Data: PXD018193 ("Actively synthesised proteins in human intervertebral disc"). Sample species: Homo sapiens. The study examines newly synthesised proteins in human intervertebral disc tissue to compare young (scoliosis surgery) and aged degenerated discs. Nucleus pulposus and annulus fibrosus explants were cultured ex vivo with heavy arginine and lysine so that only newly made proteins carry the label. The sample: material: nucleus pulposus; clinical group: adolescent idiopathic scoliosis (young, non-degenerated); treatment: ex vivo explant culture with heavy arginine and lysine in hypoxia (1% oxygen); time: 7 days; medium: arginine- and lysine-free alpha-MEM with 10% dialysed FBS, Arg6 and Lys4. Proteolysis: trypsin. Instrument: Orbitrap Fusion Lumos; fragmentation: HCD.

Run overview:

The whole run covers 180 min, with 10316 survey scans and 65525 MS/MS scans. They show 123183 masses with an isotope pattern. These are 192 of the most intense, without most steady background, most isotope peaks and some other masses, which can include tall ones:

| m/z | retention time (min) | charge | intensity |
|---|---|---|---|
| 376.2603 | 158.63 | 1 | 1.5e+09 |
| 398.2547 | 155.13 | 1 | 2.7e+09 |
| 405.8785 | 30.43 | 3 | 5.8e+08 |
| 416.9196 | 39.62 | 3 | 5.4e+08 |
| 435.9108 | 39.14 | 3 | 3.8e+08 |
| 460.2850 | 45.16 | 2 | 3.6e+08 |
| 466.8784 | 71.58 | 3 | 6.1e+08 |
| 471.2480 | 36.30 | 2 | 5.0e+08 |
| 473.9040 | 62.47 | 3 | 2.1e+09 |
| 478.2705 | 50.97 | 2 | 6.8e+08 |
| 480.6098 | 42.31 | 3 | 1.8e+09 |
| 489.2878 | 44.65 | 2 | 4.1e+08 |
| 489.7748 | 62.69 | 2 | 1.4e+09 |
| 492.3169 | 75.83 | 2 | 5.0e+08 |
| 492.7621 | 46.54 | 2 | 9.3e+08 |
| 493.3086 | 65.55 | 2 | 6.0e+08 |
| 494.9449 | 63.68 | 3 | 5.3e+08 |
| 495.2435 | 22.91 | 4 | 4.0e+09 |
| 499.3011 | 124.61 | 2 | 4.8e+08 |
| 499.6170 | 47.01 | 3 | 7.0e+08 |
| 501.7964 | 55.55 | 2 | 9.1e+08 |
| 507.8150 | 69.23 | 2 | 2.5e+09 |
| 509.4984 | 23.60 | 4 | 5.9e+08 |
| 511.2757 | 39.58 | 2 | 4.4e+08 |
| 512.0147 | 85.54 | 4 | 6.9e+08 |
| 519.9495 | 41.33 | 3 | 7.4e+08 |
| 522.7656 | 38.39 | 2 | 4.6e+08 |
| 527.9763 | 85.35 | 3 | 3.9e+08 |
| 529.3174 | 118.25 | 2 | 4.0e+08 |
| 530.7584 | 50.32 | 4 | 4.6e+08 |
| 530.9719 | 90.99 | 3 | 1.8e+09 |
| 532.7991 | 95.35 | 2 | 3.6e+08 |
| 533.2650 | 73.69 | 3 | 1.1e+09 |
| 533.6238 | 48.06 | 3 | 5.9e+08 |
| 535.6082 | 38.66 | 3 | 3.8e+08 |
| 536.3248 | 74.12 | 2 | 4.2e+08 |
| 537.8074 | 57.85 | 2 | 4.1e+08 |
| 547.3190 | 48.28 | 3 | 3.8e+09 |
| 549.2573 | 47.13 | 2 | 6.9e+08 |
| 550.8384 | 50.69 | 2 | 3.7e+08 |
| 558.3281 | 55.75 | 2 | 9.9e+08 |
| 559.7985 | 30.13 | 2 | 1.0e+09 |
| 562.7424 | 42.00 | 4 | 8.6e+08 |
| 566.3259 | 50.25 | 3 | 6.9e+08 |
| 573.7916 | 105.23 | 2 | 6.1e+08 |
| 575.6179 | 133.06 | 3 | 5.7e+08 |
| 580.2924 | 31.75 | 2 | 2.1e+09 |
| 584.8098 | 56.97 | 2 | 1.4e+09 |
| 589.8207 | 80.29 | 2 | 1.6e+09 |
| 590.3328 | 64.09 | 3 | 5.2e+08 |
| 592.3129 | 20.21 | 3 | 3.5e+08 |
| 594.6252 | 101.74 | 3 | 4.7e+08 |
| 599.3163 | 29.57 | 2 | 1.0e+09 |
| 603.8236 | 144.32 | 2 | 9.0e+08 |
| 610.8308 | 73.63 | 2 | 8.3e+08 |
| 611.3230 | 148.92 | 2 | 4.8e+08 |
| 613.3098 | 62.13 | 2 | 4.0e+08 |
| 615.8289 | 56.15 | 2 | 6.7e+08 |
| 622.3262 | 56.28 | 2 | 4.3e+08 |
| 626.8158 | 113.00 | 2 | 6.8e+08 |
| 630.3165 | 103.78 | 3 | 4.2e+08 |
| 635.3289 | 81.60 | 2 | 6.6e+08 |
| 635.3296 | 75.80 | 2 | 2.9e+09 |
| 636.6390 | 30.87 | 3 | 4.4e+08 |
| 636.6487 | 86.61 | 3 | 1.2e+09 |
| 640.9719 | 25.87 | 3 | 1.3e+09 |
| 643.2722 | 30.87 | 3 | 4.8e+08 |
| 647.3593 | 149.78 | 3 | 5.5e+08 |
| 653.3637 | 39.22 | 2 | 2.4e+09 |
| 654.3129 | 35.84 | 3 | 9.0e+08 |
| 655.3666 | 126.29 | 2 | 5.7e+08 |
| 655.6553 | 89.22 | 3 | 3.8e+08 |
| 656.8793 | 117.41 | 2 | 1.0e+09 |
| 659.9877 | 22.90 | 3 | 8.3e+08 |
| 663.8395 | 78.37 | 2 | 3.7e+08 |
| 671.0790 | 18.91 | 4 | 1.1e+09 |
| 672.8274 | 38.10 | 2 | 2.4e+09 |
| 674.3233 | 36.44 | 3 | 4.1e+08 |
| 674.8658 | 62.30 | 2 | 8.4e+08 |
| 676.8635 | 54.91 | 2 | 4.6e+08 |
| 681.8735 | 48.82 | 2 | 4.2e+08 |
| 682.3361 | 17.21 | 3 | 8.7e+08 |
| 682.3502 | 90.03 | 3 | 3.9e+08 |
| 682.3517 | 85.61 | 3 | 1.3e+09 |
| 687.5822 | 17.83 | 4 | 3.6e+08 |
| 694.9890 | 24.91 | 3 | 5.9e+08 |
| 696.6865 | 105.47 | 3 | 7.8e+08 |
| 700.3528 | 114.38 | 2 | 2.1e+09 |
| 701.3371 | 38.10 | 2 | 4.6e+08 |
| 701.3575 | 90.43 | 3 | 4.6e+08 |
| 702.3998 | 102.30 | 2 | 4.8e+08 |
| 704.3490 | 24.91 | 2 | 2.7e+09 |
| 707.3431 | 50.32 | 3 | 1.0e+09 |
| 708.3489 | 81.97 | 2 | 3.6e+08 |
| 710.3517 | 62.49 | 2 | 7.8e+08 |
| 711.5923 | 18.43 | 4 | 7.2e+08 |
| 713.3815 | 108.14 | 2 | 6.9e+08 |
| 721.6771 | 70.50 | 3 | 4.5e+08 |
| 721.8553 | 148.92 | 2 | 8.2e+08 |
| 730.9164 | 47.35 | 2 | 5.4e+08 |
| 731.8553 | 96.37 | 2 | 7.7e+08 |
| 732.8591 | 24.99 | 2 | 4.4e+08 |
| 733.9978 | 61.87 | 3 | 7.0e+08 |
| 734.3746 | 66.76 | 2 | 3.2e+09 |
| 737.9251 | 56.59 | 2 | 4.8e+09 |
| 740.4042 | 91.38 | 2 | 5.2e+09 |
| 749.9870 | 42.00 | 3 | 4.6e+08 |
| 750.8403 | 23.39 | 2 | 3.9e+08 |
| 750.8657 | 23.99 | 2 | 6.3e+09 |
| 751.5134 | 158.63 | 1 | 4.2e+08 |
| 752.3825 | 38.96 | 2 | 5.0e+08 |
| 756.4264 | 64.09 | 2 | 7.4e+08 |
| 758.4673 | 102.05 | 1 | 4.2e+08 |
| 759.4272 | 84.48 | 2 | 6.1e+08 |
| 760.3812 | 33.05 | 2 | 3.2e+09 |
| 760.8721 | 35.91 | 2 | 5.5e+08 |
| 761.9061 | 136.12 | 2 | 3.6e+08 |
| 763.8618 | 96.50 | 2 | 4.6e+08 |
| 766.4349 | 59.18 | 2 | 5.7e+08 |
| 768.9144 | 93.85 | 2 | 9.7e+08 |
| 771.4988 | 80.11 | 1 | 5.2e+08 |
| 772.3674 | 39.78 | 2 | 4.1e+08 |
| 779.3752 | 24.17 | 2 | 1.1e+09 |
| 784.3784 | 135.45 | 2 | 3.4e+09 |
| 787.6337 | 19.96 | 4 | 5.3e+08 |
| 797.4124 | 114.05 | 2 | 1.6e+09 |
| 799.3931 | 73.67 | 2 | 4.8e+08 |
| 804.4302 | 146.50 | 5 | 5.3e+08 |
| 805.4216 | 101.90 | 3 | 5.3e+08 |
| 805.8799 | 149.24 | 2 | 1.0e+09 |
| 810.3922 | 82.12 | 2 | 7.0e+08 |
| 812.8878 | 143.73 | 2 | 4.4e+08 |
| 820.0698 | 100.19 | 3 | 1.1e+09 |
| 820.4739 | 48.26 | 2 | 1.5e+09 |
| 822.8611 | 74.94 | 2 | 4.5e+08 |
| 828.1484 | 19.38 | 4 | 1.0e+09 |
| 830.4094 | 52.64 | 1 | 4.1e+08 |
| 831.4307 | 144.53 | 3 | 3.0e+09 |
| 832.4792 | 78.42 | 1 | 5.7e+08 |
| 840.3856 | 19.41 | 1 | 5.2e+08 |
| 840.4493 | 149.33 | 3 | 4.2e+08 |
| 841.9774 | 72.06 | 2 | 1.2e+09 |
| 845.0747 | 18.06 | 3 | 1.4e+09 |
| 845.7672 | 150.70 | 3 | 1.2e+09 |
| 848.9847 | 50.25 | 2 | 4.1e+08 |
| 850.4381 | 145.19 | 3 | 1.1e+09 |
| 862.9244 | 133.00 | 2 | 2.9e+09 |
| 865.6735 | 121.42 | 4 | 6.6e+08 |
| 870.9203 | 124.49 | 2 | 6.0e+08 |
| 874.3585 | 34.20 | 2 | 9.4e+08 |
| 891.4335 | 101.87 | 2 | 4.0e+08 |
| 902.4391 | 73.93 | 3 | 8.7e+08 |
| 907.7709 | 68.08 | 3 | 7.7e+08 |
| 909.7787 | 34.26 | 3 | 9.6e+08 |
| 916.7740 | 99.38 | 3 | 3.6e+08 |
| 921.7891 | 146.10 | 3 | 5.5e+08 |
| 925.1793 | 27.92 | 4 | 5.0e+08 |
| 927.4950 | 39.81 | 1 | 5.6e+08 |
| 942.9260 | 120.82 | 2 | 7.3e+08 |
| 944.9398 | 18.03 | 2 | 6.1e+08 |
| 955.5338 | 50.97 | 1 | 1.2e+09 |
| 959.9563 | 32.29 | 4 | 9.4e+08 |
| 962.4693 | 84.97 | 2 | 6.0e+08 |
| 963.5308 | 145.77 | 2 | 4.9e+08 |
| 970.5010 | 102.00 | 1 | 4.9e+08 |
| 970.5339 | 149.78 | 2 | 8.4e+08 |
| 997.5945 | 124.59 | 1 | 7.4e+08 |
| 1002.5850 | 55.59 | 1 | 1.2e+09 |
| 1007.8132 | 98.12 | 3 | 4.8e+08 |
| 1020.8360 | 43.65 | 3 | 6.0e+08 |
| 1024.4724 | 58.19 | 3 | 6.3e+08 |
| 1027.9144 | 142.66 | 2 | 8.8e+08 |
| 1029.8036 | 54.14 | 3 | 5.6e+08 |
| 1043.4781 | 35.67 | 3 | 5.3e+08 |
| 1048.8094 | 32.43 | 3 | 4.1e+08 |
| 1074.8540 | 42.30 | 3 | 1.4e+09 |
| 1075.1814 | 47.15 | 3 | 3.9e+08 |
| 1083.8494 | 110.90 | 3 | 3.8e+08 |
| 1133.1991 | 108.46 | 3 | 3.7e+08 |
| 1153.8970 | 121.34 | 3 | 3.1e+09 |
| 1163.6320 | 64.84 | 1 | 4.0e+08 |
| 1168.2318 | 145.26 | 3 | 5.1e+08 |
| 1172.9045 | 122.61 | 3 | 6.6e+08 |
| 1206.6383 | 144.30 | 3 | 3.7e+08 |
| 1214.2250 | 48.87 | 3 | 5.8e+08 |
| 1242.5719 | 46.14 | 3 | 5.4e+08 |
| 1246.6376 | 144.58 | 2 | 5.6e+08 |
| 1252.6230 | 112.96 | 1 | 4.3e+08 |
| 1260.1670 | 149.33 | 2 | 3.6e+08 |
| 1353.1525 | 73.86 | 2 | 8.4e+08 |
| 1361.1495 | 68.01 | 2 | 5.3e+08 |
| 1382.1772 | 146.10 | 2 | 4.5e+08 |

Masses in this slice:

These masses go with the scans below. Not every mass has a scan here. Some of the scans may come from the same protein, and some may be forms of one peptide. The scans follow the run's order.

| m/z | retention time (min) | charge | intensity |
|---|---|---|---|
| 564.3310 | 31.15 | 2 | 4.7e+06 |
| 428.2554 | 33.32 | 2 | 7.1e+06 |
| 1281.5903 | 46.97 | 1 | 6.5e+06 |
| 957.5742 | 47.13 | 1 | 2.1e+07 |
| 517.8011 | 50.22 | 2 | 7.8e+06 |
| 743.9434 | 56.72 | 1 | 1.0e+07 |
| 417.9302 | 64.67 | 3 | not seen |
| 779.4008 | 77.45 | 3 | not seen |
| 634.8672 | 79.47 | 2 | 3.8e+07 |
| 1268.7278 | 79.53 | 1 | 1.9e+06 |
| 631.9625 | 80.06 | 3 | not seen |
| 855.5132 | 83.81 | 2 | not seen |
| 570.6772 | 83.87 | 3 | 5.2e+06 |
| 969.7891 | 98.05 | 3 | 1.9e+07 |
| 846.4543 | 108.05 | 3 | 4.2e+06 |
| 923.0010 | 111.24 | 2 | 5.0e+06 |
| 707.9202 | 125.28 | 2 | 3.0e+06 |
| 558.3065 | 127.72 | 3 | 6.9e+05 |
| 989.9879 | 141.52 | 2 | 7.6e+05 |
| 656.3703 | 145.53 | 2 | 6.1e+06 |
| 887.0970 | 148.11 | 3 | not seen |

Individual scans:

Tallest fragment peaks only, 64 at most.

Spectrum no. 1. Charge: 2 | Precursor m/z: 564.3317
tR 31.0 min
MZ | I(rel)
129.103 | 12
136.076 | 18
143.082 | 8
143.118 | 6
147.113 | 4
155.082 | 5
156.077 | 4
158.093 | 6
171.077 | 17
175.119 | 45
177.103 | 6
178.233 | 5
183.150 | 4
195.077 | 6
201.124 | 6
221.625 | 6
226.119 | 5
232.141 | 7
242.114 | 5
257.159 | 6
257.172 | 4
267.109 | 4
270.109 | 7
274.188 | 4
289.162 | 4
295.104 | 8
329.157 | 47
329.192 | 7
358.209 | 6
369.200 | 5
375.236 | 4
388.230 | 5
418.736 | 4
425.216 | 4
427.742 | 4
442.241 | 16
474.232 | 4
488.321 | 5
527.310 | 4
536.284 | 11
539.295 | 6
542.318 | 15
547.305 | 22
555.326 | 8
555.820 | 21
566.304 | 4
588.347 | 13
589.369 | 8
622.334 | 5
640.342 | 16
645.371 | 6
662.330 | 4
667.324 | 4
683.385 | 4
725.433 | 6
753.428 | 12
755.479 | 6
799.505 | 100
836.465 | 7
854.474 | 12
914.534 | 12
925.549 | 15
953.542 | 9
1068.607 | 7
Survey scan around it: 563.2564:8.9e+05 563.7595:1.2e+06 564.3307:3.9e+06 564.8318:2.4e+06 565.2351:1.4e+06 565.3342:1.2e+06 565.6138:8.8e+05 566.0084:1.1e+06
Best match: [+57.0215]-RDPLTITVR (prob. 85%); else none of these (prob. 15%)
Fragment matches: 158.093 y1-NH3, 175.119 y1, 201.124 int. TV, 257.159 y2-NH3, 274.188 y2, 329.157 b2, 358.209 y3-NH3, 375.236 y3, 418.736 b7-H2O++, 427.742 b7++, 488.321 y4, 539.295 b4, 555.326 precursor-H2O++, 555.820 precursor-NH3++, 589.369 y5, 622.334 b5-H2O, 640.342 b5, 725.433 a6, 753.428 b6, 799.505 y7, 836.465 b7-H2O, 854.474 b7, 914.534 y8, 925.549 a8, 953.542 b8

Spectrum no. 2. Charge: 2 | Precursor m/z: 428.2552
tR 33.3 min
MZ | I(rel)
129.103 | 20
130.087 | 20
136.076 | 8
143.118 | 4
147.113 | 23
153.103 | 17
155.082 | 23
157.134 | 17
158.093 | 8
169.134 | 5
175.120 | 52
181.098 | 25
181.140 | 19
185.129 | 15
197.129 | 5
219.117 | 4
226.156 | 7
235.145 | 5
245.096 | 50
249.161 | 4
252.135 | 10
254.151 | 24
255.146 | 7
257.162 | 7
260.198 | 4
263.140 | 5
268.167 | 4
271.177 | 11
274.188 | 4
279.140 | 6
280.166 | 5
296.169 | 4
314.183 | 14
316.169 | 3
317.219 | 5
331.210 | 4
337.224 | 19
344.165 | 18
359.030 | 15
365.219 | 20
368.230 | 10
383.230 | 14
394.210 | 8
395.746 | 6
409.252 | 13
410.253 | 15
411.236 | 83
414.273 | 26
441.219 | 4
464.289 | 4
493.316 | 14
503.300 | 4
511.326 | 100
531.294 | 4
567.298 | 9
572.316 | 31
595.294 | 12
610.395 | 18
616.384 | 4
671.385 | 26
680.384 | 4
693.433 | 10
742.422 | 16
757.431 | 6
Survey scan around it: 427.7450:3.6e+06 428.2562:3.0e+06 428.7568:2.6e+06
Best match: LAVYIDR[+6.0201] (prob. 99%)
Fragment matches: 136.076 imm Y, 157.134 a2, 181.140 y1, 185.129 b2, 279.140 y2-NH3, 296.169 y2, 409.252 y3, 572.316 y4, 671.385 y5, 742.422 y6

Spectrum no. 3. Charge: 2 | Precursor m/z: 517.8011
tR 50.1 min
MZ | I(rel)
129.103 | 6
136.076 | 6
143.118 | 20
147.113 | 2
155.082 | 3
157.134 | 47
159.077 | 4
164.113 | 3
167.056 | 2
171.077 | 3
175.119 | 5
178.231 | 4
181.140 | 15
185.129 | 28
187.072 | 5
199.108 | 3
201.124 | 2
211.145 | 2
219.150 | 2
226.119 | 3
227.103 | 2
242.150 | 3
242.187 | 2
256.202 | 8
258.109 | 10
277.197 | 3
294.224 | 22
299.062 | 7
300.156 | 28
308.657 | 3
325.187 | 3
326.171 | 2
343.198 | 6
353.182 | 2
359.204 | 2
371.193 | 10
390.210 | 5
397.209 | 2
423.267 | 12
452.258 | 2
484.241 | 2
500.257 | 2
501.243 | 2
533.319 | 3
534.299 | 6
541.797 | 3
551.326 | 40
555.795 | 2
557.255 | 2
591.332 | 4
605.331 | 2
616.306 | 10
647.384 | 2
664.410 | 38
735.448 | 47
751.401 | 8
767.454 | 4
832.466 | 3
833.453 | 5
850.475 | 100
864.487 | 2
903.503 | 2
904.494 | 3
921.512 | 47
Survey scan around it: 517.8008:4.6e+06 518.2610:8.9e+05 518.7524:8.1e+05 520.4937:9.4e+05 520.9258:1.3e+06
Best match: LADALQELR[+6.0201] (prob. 99%)
Fragment matches: 157.134 a2, 159.077 int. AD-CO, 164.113 y1-NH3, 181.140 y1, 185.129 b2, 187.072 int. AD, 242.150 int. LQ, 258.109 int. QE, 277.197 y2-NH3, 294.224 y2, 300.156 b3, 343.198 a4, 353.182 b4-H2O, 371.193 b4, 423.267 y3, 452.258 y8-H2O++, 533.319 y4-H2O, 534.299 y4-NH3, 551.326 y4, 647.384 y5-NH3, 664.410 y5, 735.448 y6, 832.466 y7-H2O, 833.453 y7-NH3, 850.475 y7, 903.503 y8-H2O, 904.494 y8-NH3, 921.512 y8

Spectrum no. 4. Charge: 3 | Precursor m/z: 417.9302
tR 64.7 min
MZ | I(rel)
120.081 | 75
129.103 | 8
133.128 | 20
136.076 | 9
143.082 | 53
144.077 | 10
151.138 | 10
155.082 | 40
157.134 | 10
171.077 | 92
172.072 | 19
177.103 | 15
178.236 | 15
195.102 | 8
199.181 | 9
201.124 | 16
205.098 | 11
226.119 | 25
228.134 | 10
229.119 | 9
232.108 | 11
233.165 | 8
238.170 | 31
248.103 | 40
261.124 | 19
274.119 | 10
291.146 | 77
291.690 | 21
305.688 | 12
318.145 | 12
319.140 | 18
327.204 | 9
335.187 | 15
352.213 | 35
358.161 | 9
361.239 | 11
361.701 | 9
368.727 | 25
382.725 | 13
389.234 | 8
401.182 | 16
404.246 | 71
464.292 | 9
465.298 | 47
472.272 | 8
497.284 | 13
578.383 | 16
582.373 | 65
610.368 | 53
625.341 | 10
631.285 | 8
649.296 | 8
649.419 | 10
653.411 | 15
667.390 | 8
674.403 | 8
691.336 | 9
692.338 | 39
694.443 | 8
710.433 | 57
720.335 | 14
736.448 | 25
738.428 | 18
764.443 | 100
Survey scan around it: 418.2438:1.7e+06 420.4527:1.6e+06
Best match: LK[+4.0251]DLEALLNSK[+4.0251] (prob. 90%)
Fragment matches: 133.128 y1-H2O, 151.138 y1, 238.170 y2, 335.187 y3-NH3, 352.213 y3, 361.239 b3, 465.298 y4, 578.383 y5, 649.419 y6, 674.403 b6

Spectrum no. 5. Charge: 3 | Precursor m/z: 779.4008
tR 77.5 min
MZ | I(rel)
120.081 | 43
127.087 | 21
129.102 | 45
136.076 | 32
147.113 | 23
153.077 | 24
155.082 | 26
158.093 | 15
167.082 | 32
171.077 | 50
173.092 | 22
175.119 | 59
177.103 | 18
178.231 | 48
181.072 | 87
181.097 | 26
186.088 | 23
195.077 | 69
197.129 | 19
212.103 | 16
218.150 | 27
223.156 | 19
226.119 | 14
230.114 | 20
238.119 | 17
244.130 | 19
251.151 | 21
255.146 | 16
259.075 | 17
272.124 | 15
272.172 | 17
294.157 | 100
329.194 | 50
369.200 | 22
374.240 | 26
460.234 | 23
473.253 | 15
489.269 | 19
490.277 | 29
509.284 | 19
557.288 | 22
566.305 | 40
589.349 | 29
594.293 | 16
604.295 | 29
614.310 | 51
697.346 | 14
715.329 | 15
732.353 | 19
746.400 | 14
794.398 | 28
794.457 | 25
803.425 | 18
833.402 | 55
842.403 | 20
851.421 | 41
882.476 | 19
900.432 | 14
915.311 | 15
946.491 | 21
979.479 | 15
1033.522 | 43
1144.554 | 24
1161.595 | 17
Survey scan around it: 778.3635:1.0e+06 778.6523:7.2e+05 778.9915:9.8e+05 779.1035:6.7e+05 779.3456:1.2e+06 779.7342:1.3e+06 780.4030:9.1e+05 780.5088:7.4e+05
Best match: [+43.0058]-HIPVVTQGSNVQSLTQDDGVAK (prob. 85%); else none of these (prob. 15%)
Fragment matches: 129.102 y1-H2O, 147.113 y1, 153.077 a1, 181.072 b1, 218.150 y2, 272.124 int. DGV, 294.157 b2, 374.240 y4, 489.269 y5, 490.277 b4, 589.349 b5, 604.295 y6, 715.329 y7-NH3, 732.353 y7, 833.402 y8, 946.491 y9, 1033.522 y10, 1144.554 y11-NH3

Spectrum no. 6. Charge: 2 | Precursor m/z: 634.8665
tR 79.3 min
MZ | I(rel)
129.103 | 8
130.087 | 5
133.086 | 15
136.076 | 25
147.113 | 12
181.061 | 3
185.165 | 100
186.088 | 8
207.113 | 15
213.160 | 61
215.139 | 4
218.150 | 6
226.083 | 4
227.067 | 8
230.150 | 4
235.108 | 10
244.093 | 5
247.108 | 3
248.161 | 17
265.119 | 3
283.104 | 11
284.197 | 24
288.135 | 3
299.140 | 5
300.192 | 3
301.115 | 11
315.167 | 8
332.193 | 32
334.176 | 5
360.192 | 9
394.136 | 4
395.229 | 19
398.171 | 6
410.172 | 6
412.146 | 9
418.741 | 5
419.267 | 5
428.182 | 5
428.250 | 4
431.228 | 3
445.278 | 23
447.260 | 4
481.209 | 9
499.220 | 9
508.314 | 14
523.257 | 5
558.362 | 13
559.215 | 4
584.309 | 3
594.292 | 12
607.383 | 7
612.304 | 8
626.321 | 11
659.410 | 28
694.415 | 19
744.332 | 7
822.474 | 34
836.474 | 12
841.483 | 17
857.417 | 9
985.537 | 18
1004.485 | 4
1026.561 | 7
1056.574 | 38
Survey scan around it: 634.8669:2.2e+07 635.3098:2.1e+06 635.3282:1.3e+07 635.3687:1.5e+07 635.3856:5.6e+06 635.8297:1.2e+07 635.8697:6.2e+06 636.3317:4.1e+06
Best match: LVAYYTLINAK (prob. 99%)
Fragment matches: 129.103 y1-H2O, 130.087 y1-NH3, 136.076 imm Y, 147.113 y1, 185.165 a2, 186.088 int. NA, 207.113 int. AY-CO, 213.160 b2, 215.139 int. TL, 218.150 y2, 235.108 int. AY, 247.108 int. YT-H2O, 265.119 int. YT, 284.197 b3, 315.167 y3-NH3, 332.193 y3, 334.176 int. VAY, 398.171 int. AYY, 410.172 int. YYT-H2O, 419.267 a4, 428.182 int. YYT, 428.250 y4-NH3, 445.278 y4, 447.260 b4, 499.220 int. AYYT, 558.362 y5, 659.410 y6, 822.474 y7, 985.537 y8, 1056.574 y9

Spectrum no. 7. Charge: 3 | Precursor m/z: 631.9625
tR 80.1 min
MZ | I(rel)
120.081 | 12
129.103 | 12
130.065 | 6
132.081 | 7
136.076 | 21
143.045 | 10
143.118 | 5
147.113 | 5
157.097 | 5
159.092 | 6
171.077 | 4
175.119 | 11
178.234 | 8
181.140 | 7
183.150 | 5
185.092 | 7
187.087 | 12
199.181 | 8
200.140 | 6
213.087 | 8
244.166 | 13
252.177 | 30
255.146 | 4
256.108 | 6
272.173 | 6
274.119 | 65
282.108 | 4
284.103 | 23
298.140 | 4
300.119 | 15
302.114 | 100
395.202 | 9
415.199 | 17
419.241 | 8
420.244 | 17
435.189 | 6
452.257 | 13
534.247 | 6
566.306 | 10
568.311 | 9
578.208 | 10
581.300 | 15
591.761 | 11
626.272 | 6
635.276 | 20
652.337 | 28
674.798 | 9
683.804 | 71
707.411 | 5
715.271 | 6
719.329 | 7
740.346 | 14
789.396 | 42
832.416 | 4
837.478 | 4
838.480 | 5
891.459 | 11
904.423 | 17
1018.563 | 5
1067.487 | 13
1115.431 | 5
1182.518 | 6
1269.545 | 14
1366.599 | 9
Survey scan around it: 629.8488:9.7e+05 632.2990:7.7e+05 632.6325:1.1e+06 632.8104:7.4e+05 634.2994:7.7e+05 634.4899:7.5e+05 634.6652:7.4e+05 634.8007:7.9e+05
Best match: DWILPSDYDHAEAEAR[+6.0201] (prob. 99%)
Fragment matches: 136.076 imm Y, 157.097 int. PS-CO, 159.092 imm W, 181.140 y1, 185.092 int. PS, 252.177 y2, 274.119 a2, 282.108 int. PSD-H2O, 284.103 b2-H2O, 300.119 int. PSD, 302.114 b2, 395.202 y7++, 415.199 b3, 452.257 y4, 534.247 y9++, 578.208 int. PSDYD, 581.300 y5, 591.761 y10++, 626.272 y11-H2O++, 635.276 y11++, 652.337 y6, 674.798 y12-H2O++, 683.804 y12++, 715.271 int. PSDYDH, 740.346 y13++, 789.396 y7, 904.423 y8, 1067.487 y9, 1182.518 y10, 1269.545 y11, 1366.599 y12

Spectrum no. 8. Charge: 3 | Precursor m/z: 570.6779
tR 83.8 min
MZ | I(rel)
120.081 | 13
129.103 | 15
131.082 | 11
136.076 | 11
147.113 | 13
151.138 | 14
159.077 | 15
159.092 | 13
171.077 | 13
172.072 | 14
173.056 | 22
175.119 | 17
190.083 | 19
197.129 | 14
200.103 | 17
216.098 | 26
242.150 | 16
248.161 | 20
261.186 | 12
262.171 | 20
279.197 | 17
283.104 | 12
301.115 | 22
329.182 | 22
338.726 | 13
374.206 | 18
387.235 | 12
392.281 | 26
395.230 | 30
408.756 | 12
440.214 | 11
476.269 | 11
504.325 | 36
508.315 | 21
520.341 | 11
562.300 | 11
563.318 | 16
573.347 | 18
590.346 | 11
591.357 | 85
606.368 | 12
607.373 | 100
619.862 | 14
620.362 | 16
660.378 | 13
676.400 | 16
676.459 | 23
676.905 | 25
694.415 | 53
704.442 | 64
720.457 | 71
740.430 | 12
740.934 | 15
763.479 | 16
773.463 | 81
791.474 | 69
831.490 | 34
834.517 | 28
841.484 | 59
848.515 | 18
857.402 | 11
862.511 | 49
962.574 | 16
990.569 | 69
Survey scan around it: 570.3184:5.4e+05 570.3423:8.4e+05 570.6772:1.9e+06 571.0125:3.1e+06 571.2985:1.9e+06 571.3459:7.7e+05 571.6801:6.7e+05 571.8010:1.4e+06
Best match: IR[+6.0201]IDSLSAQLSQLQK[+4.0251] (prob. 99%)
Fragment matches: 131.082 int. SA-CO, 151.138 y1, 159.077 int. SA, 200.103 int. AQ, 216.098 int. SQ, 242.150 int. QL, 261.186 y2-H2O, 262.171 y2-NH3, 279.197 y2, 329.182 int. QLS, 387.235 b7-H2O++, 392.281 y3, 504.325 b4, 520.341 y4, 573.347 b5-H2O, 590.346 y5-NH3, 591.357 b5, 607.373 y5, 704.442 b6, 720.457 y6, 763.479 a7, 773.463 b7-H2O, 791.474 b7, 831.490 y7-NH3, 834.517 a8, 848.515 y7, 862.511 b8, 962.574 a9, 990.569 b9

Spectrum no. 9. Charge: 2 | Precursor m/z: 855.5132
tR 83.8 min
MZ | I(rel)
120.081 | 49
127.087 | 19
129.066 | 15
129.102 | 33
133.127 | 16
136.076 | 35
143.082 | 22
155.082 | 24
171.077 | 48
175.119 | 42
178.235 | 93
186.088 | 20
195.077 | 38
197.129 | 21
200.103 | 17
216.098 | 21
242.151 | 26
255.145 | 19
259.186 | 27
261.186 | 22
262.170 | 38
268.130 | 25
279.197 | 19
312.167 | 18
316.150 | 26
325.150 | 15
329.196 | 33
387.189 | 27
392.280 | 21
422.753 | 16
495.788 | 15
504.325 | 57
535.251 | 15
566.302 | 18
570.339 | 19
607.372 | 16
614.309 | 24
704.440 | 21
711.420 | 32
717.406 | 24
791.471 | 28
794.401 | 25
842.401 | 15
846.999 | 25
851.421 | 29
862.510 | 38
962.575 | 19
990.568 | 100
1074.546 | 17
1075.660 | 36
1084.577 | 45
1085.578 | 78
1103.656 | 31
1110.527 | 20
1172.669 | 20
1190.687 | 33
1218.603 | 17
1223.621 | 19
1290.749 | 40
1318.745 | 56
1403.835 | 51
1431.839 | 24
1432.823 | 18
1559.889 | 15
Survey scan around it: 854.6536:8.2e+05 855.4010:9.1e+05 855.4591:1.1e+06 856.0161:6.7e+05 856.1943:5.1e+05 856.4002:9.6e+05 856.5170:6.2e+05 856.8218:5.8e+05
The same neutral mass as scan 8, at another charge and at about the same time. Recurring here: scan 8's b4, b6, b7, b8, b9, y2, y3 and y5.
Best match: IR[+6.0201]IDSLSAQLSQLQK[+4.0251] (prob. 99%)
Fragment matches: 133.127 y1-H2O, 259.186 b2-NH3, 261.186 y2-H2O, 262.170 y2-NH3, 279.197 y2, 316.150 int. IDS, 392.280 y3, 422.753 b8-H2O++, 495.788 b9++, 504.325 b4, 607.372 y5, 704.440 b6, 791.471 b7, 846.999 precursor-NH3++, 862.510 b8, 962.575 a9, 990.568 b9, 1075.660 a10, 1103.656 b10, 1172.669 b11-H2O, 1190.687 b11, 1290.749 a12, 1318.745 b12, 1403.835 a13, 1431.839 b13, 1559.889 b14

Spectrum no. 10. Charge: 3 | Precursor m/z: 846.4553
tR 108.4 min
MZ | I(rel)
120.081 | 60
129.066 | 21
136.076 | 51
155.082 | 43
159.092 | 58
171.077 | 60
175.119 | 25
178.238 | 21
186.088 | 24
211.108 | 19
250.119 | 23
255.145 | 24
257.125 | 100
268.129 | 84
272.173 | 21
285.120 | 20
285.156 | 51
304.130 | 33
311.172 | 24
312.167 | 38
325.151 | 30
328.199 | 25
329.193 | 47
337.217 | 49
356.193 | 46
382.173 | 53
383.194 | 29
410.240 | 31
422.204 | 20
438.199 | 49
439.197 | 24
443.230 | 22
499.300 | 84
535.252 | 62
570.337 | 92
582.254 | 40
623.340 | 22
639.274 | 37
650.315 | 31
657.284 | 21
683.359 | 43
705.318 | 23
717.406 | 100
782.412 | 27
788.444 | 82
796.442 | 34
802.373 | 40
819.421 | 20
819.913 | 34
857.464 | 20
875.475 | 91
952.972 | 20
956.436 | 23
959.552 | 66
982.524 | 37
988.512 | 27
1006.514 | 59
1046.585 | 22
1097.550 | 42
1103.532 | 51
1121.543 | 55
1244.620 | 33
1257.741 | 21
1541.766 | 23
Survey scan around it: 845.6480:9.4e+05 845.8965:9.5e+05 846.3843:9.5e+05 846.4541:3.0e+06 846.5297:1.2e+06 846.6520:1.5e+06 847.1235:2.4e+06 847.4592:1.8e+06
Best match: AGQVVTIWAAGAGATHSPPTDLVWK[+4.0251] (prob. 85%); else none of these (prob. 15%)
Fragment matches: 129.066 b2, 159.092 imm W, 257.125 b3, 328.199 a4, 337.217 y2, 356.193 b4, 959.552 y8, 982.524 y19-H2O++, 1046.585 y9

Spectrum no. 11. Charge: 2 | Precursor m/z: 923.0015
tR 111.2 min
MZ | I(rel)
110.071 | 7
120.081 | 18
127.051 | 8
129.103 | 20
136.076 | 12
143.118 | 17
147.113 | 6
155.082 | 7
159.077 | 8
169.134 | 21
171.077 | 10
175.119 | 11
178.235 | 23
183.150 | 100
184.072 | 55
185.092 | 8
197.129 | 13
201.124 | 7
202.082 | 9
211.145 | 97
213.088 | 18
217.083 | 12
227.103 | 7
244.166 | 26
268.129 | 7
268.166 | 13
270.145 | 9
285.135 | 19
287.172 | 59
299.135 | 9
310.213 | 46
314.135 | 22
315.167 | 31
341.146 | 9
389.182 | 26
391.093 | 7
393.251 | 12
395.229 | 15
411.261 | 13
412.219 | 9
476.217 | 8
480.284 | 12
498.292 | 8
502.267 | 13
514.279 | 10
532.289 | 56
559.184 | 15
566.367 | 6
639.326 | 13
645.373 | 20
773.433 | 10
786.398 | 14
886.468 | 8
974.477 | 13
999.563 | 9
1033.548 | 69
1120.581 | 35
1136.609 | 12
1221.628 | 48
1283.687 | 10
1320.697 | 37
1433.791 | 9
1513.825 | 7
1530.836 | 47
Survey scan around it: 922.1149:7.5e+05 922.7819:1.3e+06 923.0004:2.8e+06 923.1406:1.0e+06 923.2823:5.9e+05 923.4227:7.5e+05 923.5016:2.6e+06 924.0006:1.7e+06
Best match: [+43.0058]-TGIPIVTSPYQIHFTK (prob. 85%); else none of these (prob. 15%)
Fragment matches: 110.071 imm H, 120.081 imm F, 129.103 y1-H2O, 136.076 imm Y, 147.113 y1, 183.150 int. IP-CO, 184.072 b2-H2O, 185.092 int. SP, 201.124 int. VT, 202.082 b2, 211.145 int. IP, 268.166 int. GIP, 285.135 int. HF, 287.172 a3, 310.213 int. PIV, 315.167 b3, 389.182 int. PYQ, 395.229 y3, 411.261 int. PIVT, 412.219 b4, 476.217 int. SPYQ, 498.292 int. PIVTS, 502.267 int. PYQI, 514.279 y4-H2O, 532.289 y4, 639.326 int. PYQIH, 645.373 y5, 773.433 y6, 786.398 int. PYQIHF, 1033.548 y8, 1120.581 y9, 1221.628 y10, 1320.697 y11, 1433.791 y12, 1530.836 y13

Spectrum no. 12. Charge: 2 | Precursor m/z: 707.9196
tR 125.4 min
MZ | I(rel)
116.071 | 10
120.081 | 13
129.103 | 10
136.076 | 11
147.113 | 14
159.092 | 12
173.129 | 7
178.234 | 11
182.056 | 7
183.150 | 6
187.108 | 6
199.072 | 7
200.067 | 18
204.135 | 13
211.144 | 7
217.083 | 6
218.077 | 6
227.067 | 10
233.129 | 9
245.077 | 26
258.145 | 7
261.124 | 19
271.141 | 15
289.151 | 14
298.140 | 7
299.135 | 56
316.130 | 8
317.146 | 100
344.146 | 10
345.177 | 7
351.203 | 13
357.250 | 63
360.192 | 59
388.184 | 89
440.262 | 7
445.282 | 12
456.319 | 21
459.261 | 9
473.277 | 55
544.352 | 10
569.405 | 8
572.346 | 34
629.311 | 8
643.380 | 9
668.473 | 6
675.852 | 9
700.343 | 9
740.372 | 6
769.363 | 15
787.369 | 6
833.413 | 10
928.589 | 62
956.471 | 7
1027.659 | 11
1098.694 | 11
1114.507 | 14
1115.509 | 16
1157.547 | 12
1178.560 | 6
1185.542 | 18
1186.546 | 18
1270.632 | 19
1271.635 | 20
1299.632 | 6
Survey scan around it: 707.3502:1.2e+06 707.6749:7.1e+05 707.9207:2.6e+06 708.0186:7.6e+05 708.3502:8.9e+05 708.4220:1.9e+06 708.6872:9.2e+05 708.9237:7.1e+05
Best match: [+43.0058]-SSVAVPYVIVPLK (prob. 90%)
Fragment matches: 129.103 y1-H2O, 136.076 imm Y, 147.113 y1, 183.150 int. PL-CO, 187.108 int. SV, 200.067 b2-H2O, 211.144 int. PL, 218.077 b2, 233.129 int. PY-CO, 258.145 int. SVA, 261.124 int. PY, 289.151 a3, 299.135 b3-H2O, 317.146 b3, 357.250 y3, 360.192 int. VPY, 388.184 b4, 456.319 y4, 459.261 int. VPYV, 473.277 int. PYVI, 569.405 y5, 572.346 int. PYVIV, 668.473 y6, 928.589 y8, 1027.659 y9, 1098.694 y10

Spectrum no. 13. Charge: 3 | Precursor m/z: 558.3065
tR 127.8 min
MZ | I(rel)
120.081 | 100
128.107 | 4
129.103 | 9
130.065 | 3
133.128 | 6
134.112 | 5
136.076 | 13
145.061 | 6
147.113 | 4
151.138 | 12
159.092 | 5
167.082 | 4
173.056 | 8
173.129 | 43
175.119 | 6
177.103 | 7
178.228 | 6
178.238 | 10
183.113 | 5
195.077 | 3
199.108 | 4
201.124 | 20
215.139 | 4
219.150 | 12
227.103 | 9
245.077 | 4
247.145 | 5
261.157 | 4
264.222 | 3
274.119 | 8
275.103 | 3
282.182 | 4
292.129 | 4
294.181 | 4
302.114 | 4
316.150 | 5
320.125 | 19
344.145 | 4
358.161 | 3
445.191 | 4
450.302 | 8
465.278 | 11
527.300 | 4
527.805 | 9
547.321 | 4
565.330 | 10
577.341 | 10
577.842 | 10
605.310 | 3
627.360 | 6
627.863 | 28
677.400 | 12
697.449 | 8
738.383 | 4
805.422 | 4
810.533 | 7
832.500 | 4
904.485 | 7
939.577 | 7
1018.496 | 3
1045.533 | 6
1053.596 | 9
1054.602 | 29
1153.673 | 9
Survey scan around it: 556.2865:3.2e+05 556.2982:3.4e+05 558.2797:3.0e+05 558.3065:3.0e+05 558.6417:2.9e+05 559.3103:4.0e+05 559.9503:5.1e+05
Best match: DGFVTVDELK[+4.0251]DWIK[+4.0251] (prob. 99%)
Fragment matches: 120.081 imm F, 133.128 y1-H2O, 134.112 y1-NH3, 145.061 a2, 151.138 y1, 159.092 imm W, 173.056 b2, 173.129 int. VT-CO, 183.113 int. VT-H2O, 201.124 int. VT, 219.150 int. FV-CO, 245.077 int. DE, 247.145 int. FV, 264.222 y2, 292.129 a3, 302.114 b3-H2O, 316.150 int. TVD, 320.125 b3, 344.145 int. VDE, 358.161 int. DEL, 445.191 int. TVDE, 450.302 y3, 527.805 y8++, 547.321 y4-H2O, 565.330 y4, 577.341 y9++, 577.842 y9++ iso1, 627.863 y10++, 677.400 y11++, 697.449 y5, 810.533 y6, 939.577 y7, 1054.602 y8, 1153.673 y9

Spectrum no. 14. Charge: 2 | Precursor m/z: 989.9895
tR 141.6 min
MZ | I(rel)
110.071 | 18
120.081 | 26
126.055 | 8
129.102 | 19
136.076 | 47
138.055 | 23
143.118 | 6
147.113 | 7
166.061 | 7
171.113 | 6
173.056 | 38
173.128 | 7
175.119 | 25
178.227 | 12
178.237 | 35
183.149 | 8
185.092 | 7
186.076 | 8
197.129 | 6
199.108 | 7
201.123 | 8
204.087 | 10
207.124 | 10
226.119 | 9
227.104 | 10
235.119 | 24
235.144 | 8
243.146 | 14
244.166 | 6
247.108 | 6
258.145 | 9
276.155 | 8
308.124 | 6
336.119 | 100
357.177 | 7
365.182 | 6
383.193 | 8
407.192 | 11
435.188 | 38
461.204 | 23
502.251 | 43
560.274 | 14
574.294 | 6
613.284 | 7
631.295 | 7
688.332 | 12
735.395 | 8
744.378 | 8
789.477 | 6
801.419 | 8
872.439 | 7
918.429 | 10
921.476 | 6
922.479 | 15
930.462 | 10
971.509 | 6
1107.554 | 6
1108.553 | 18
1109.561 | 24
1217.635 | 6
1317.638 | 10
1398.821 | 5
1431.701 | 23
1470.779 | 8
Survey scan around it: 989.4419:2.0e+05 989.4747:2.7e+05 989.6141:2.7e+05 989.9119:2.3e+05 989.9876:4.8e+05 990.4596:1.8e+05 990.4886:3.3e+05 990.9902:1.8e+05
Best match: [+43.0058]-EYVLPSFEVQLEPEEK (prob. 90%)
Fragment matches: 120.081 imm F, 129.102 y1-H2O, 136.076 imm Y, 147.113 y1, 173.056 b1, 185.092 int. PS, 199.108 int. EP-CO, 227.104 int. EP, 258.145 y2-H2O, 276.155 y2, 308.124 a2, 336.119 b2, 357.177 int. EVQ, 407.192 a3, 435.188 b3, 461.204 int. PSFE, 502.251 y4, 560.274 int. PSFEV, 613.284 y5-H2O, 631.295 y5, 688.332 int. PSFEVQ, 744.378 y6, 872.439 y7, 971.509 y8, 1431.701 y12

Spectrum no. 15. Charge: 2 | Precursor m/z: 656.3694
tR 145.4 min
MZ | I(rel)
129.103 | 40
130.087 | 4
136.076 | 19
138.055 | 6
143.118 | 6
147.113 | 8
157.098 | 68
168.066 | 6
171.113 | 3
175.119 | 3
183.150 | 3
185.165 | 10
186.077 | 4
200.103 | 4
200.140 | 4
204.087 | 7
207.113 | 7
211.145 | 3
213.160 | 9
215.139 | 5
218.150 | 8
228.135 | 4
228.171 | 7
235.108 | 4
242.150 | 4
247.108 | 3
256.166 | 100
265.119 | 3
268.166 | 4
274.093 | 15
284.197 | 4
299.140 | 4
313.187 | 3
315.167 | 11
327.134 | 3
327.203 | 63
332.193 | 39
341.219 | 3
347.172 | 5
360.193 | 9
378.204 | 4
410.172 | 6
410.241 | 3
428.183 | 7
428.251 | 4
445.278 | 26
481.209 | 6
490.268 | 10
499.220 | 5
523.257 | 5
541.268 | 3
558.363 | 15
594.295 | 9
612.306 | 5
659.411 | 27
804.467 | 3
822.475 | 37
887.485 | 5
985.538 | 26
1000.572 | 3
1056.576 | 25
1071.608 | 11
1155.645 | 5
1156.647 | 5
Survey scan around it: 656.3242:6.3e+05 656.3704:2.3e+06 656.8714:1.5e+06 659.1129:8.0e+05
Against scan 6, the neutral mass is about 43.01 Da heavier. Shared peaks include scan 6's y2, y3, y4, y5, y6, y7, y8 and y9. Shifted by that mass: that scan's b2 to 256.166, b3 to 327.203, b4 to 490.268.
Best match: [+43.0058]-LVAYYTLINAK (prob. 90%)
Fragment matches: 129.103 a1, 130.087 y1-NH3, 136.076 imm Y, 143.118 int. VA-CO, 147.113 y1, 157.098 b1, 171.113 int. VA, 200.140 y2-H2O, 207.113 int. AY-CO, 215.139 int. TL, 218.150 y2, 228.135 int. IN, 228.171 a2, 235.108 int. AY, 247.108 int. YT-H2O, 256.166 b2, 265.119 int. YT, 299.140 int. YY-CO, 315.167 y3-NH3, 327.134 int. YY, 327.203 b3, 332.193 y3, 341.219 int. LIN, 360.193 int. YTL-H2O, 378.204 int. YTL, 410.172 int. YYT-H2O, 428.183 int. YYT, 428.251 y4-NH3, 445.278 y4, 490.268 b4, 499.220 int. AYYT, 541.268 int. YYTL, 558.363 y5, 659.411 y6, 804.467 y7-H2O, 822.475 y7, 985.538 y8, 1056.576 y9, 1155.645 y10, 1156.647 y10 iso1

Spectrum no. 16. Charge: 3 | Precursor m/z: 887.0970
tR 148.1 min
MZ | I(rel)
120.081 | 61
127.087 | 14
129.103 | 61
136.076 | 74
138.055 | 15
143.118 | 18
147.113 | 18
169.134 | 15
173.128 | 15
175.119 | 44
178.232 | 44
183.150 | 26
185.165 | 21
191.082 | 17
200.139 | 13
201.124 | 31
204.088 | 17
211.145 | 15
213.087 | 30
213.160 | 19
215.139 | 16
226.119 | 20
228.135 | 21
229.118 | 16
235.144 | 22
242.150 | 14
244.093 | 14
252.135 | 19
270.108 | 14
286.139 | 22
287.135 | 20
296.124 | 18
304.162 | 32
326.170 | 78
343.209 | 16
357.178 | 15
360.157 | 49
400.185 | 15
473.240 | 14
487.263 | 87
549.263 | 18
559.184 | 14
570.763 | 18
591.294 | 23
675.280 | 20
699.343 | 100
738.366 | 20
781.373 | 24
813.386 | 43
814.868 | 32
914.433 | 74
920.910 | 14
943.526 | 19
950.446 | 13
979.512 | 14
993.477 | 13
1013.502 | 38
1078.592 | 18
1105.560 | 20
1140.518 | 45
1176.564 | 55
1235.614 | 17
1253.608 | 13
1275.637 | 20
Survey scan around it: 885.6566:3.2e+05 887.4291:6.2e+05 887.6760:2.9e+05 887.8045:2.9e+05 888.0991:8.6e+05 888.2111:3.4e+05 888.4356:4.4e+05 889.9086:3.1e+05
Best match: [+43.0058]-FFKPAM[+15.9949]PFDLMVYVTNPDGSPAR (prob. 65%); else [+43.0058]-FFKP[+15.9949]AMPFDLMVYVTNPDGSPAR (prob. 20%); else none of these (prob. 15%)
The site of the modification is ambiguous.
Fragment matches (first sequence): 120.081 imm F, 136.076 imm Y, 173.128 int. VT-CO, 175.119 y1, 191.082 b1, 201.124 int. VT, 213.087 int. PD, 229.118 int. DL, 270.108 int. PDG, 343.209 y3, 360.157 int. PFD, 473.240 int. PFDL, 487.263 y5, 570.763 b9++, 675.280 int. PAM[+15.9949]PFD, 699.343 y7, 781.373 b6, 813.386 y8, 914.433 y9, 1013.502 y10, 1140.518 b9, 1176.564 y11, 1253.608 b10, 1275.637 y12

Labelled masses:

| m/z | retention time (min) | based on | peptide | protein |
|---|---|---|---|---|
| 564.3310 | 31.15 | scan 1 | [+57.0215]-RDPLTITVR | C3 of Bos taurus, a contaminant |
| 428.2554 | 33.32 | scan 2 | LAVYIDR[+6.0201] | LMNA |
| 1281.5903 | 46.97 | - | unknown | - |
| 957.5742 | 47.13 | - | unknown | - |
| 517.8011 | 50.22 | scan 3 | LADALQELR[+6.0201] | LMNA |
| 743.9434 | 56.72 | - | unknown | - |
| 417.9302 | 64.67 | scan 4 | LK[+4.0251]DLEALLNSK[+4.0251] | LMNA |
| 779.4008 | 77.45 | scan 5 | [+43.0058]-HIPVVTQGSNVQSLTQDDGVAK | C3 of Bos taurus, a contaminant |
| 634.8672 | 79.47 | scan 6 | LVAYYTLINAK | C3 of Bos taurus, a contaminant |
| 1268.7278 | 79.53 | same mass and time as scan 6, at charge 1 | LVAYYTLINAK | C3 of Bos taurus, a contaminant |
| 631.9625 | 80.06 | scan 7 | DWILPSDYDHAEAEAR[+6.0201] | CALU |
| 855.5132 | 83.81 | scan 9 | IR[+6.0201]IDSLSAQLSQLQK[+4.0251] | LMNA |
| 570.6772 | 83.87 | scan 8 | IR[+6.0201]IDSLSAQLSQLQK[+4.0251] | LMNA |
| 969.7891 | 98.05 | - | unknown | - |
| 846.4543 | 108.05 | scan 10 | AGQVVTIWAAGAGATHSPPTDLVWK[+4.0251] | LMNA |
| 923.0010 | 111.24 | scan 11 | [+43.0058]-TGIPIVTSPYQIHFTK | C3 of Bos taurus, a contaminant |
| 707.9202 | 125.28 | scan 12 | [+43.0058]-SSVAVPYVIVPLK | C3 of Bos taurus, a contaminant |
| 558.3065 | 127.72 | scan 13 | DGFVTVDELK[+4.0251]DWIK[+4.0251] | CALU |
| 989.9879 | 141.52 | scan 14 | [+43.0058]-EYVLPSFEVQLEPEEK | C3 of Bos taurus, a contaminant |
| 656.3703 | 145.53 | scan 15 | [+43.0058]-LVAYYTLINAK | C3 of Bos taurus, a contaminant |
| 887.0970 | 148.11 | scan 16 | [+43.0058]-FFKPAM[+15.9949]PFDLMVYVTNPDGSPAR (uncertain) | C3 of Bos taurus, a contaminant, if the peptide is right |

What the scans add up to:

- Scans 1, 5, 6, 11, 12, 14 and 15: 6 peptides of Complement C3 (C3, Q2UVX4, Bos taurus), a common contaminant. These scans cover residues 225-240, 343-358, 385-406, 415-423, 529-539 and 891-903 of its 1661 residues. Scan 16 may belong here too.
- Scans 2, 3, 4, 8, 9 and 10: 5 peptides of Prelamin-A/C (LMNA, P02545). These scans cover residues 42-48, 134-144, 241-249, 297-311 and 491-515 of its 664 residues.
- Scans 7 and 13: 2 peptides of Calumenin (CALU, O43852). These scans cover residues 85-98 and 256-271 of its 315 residues.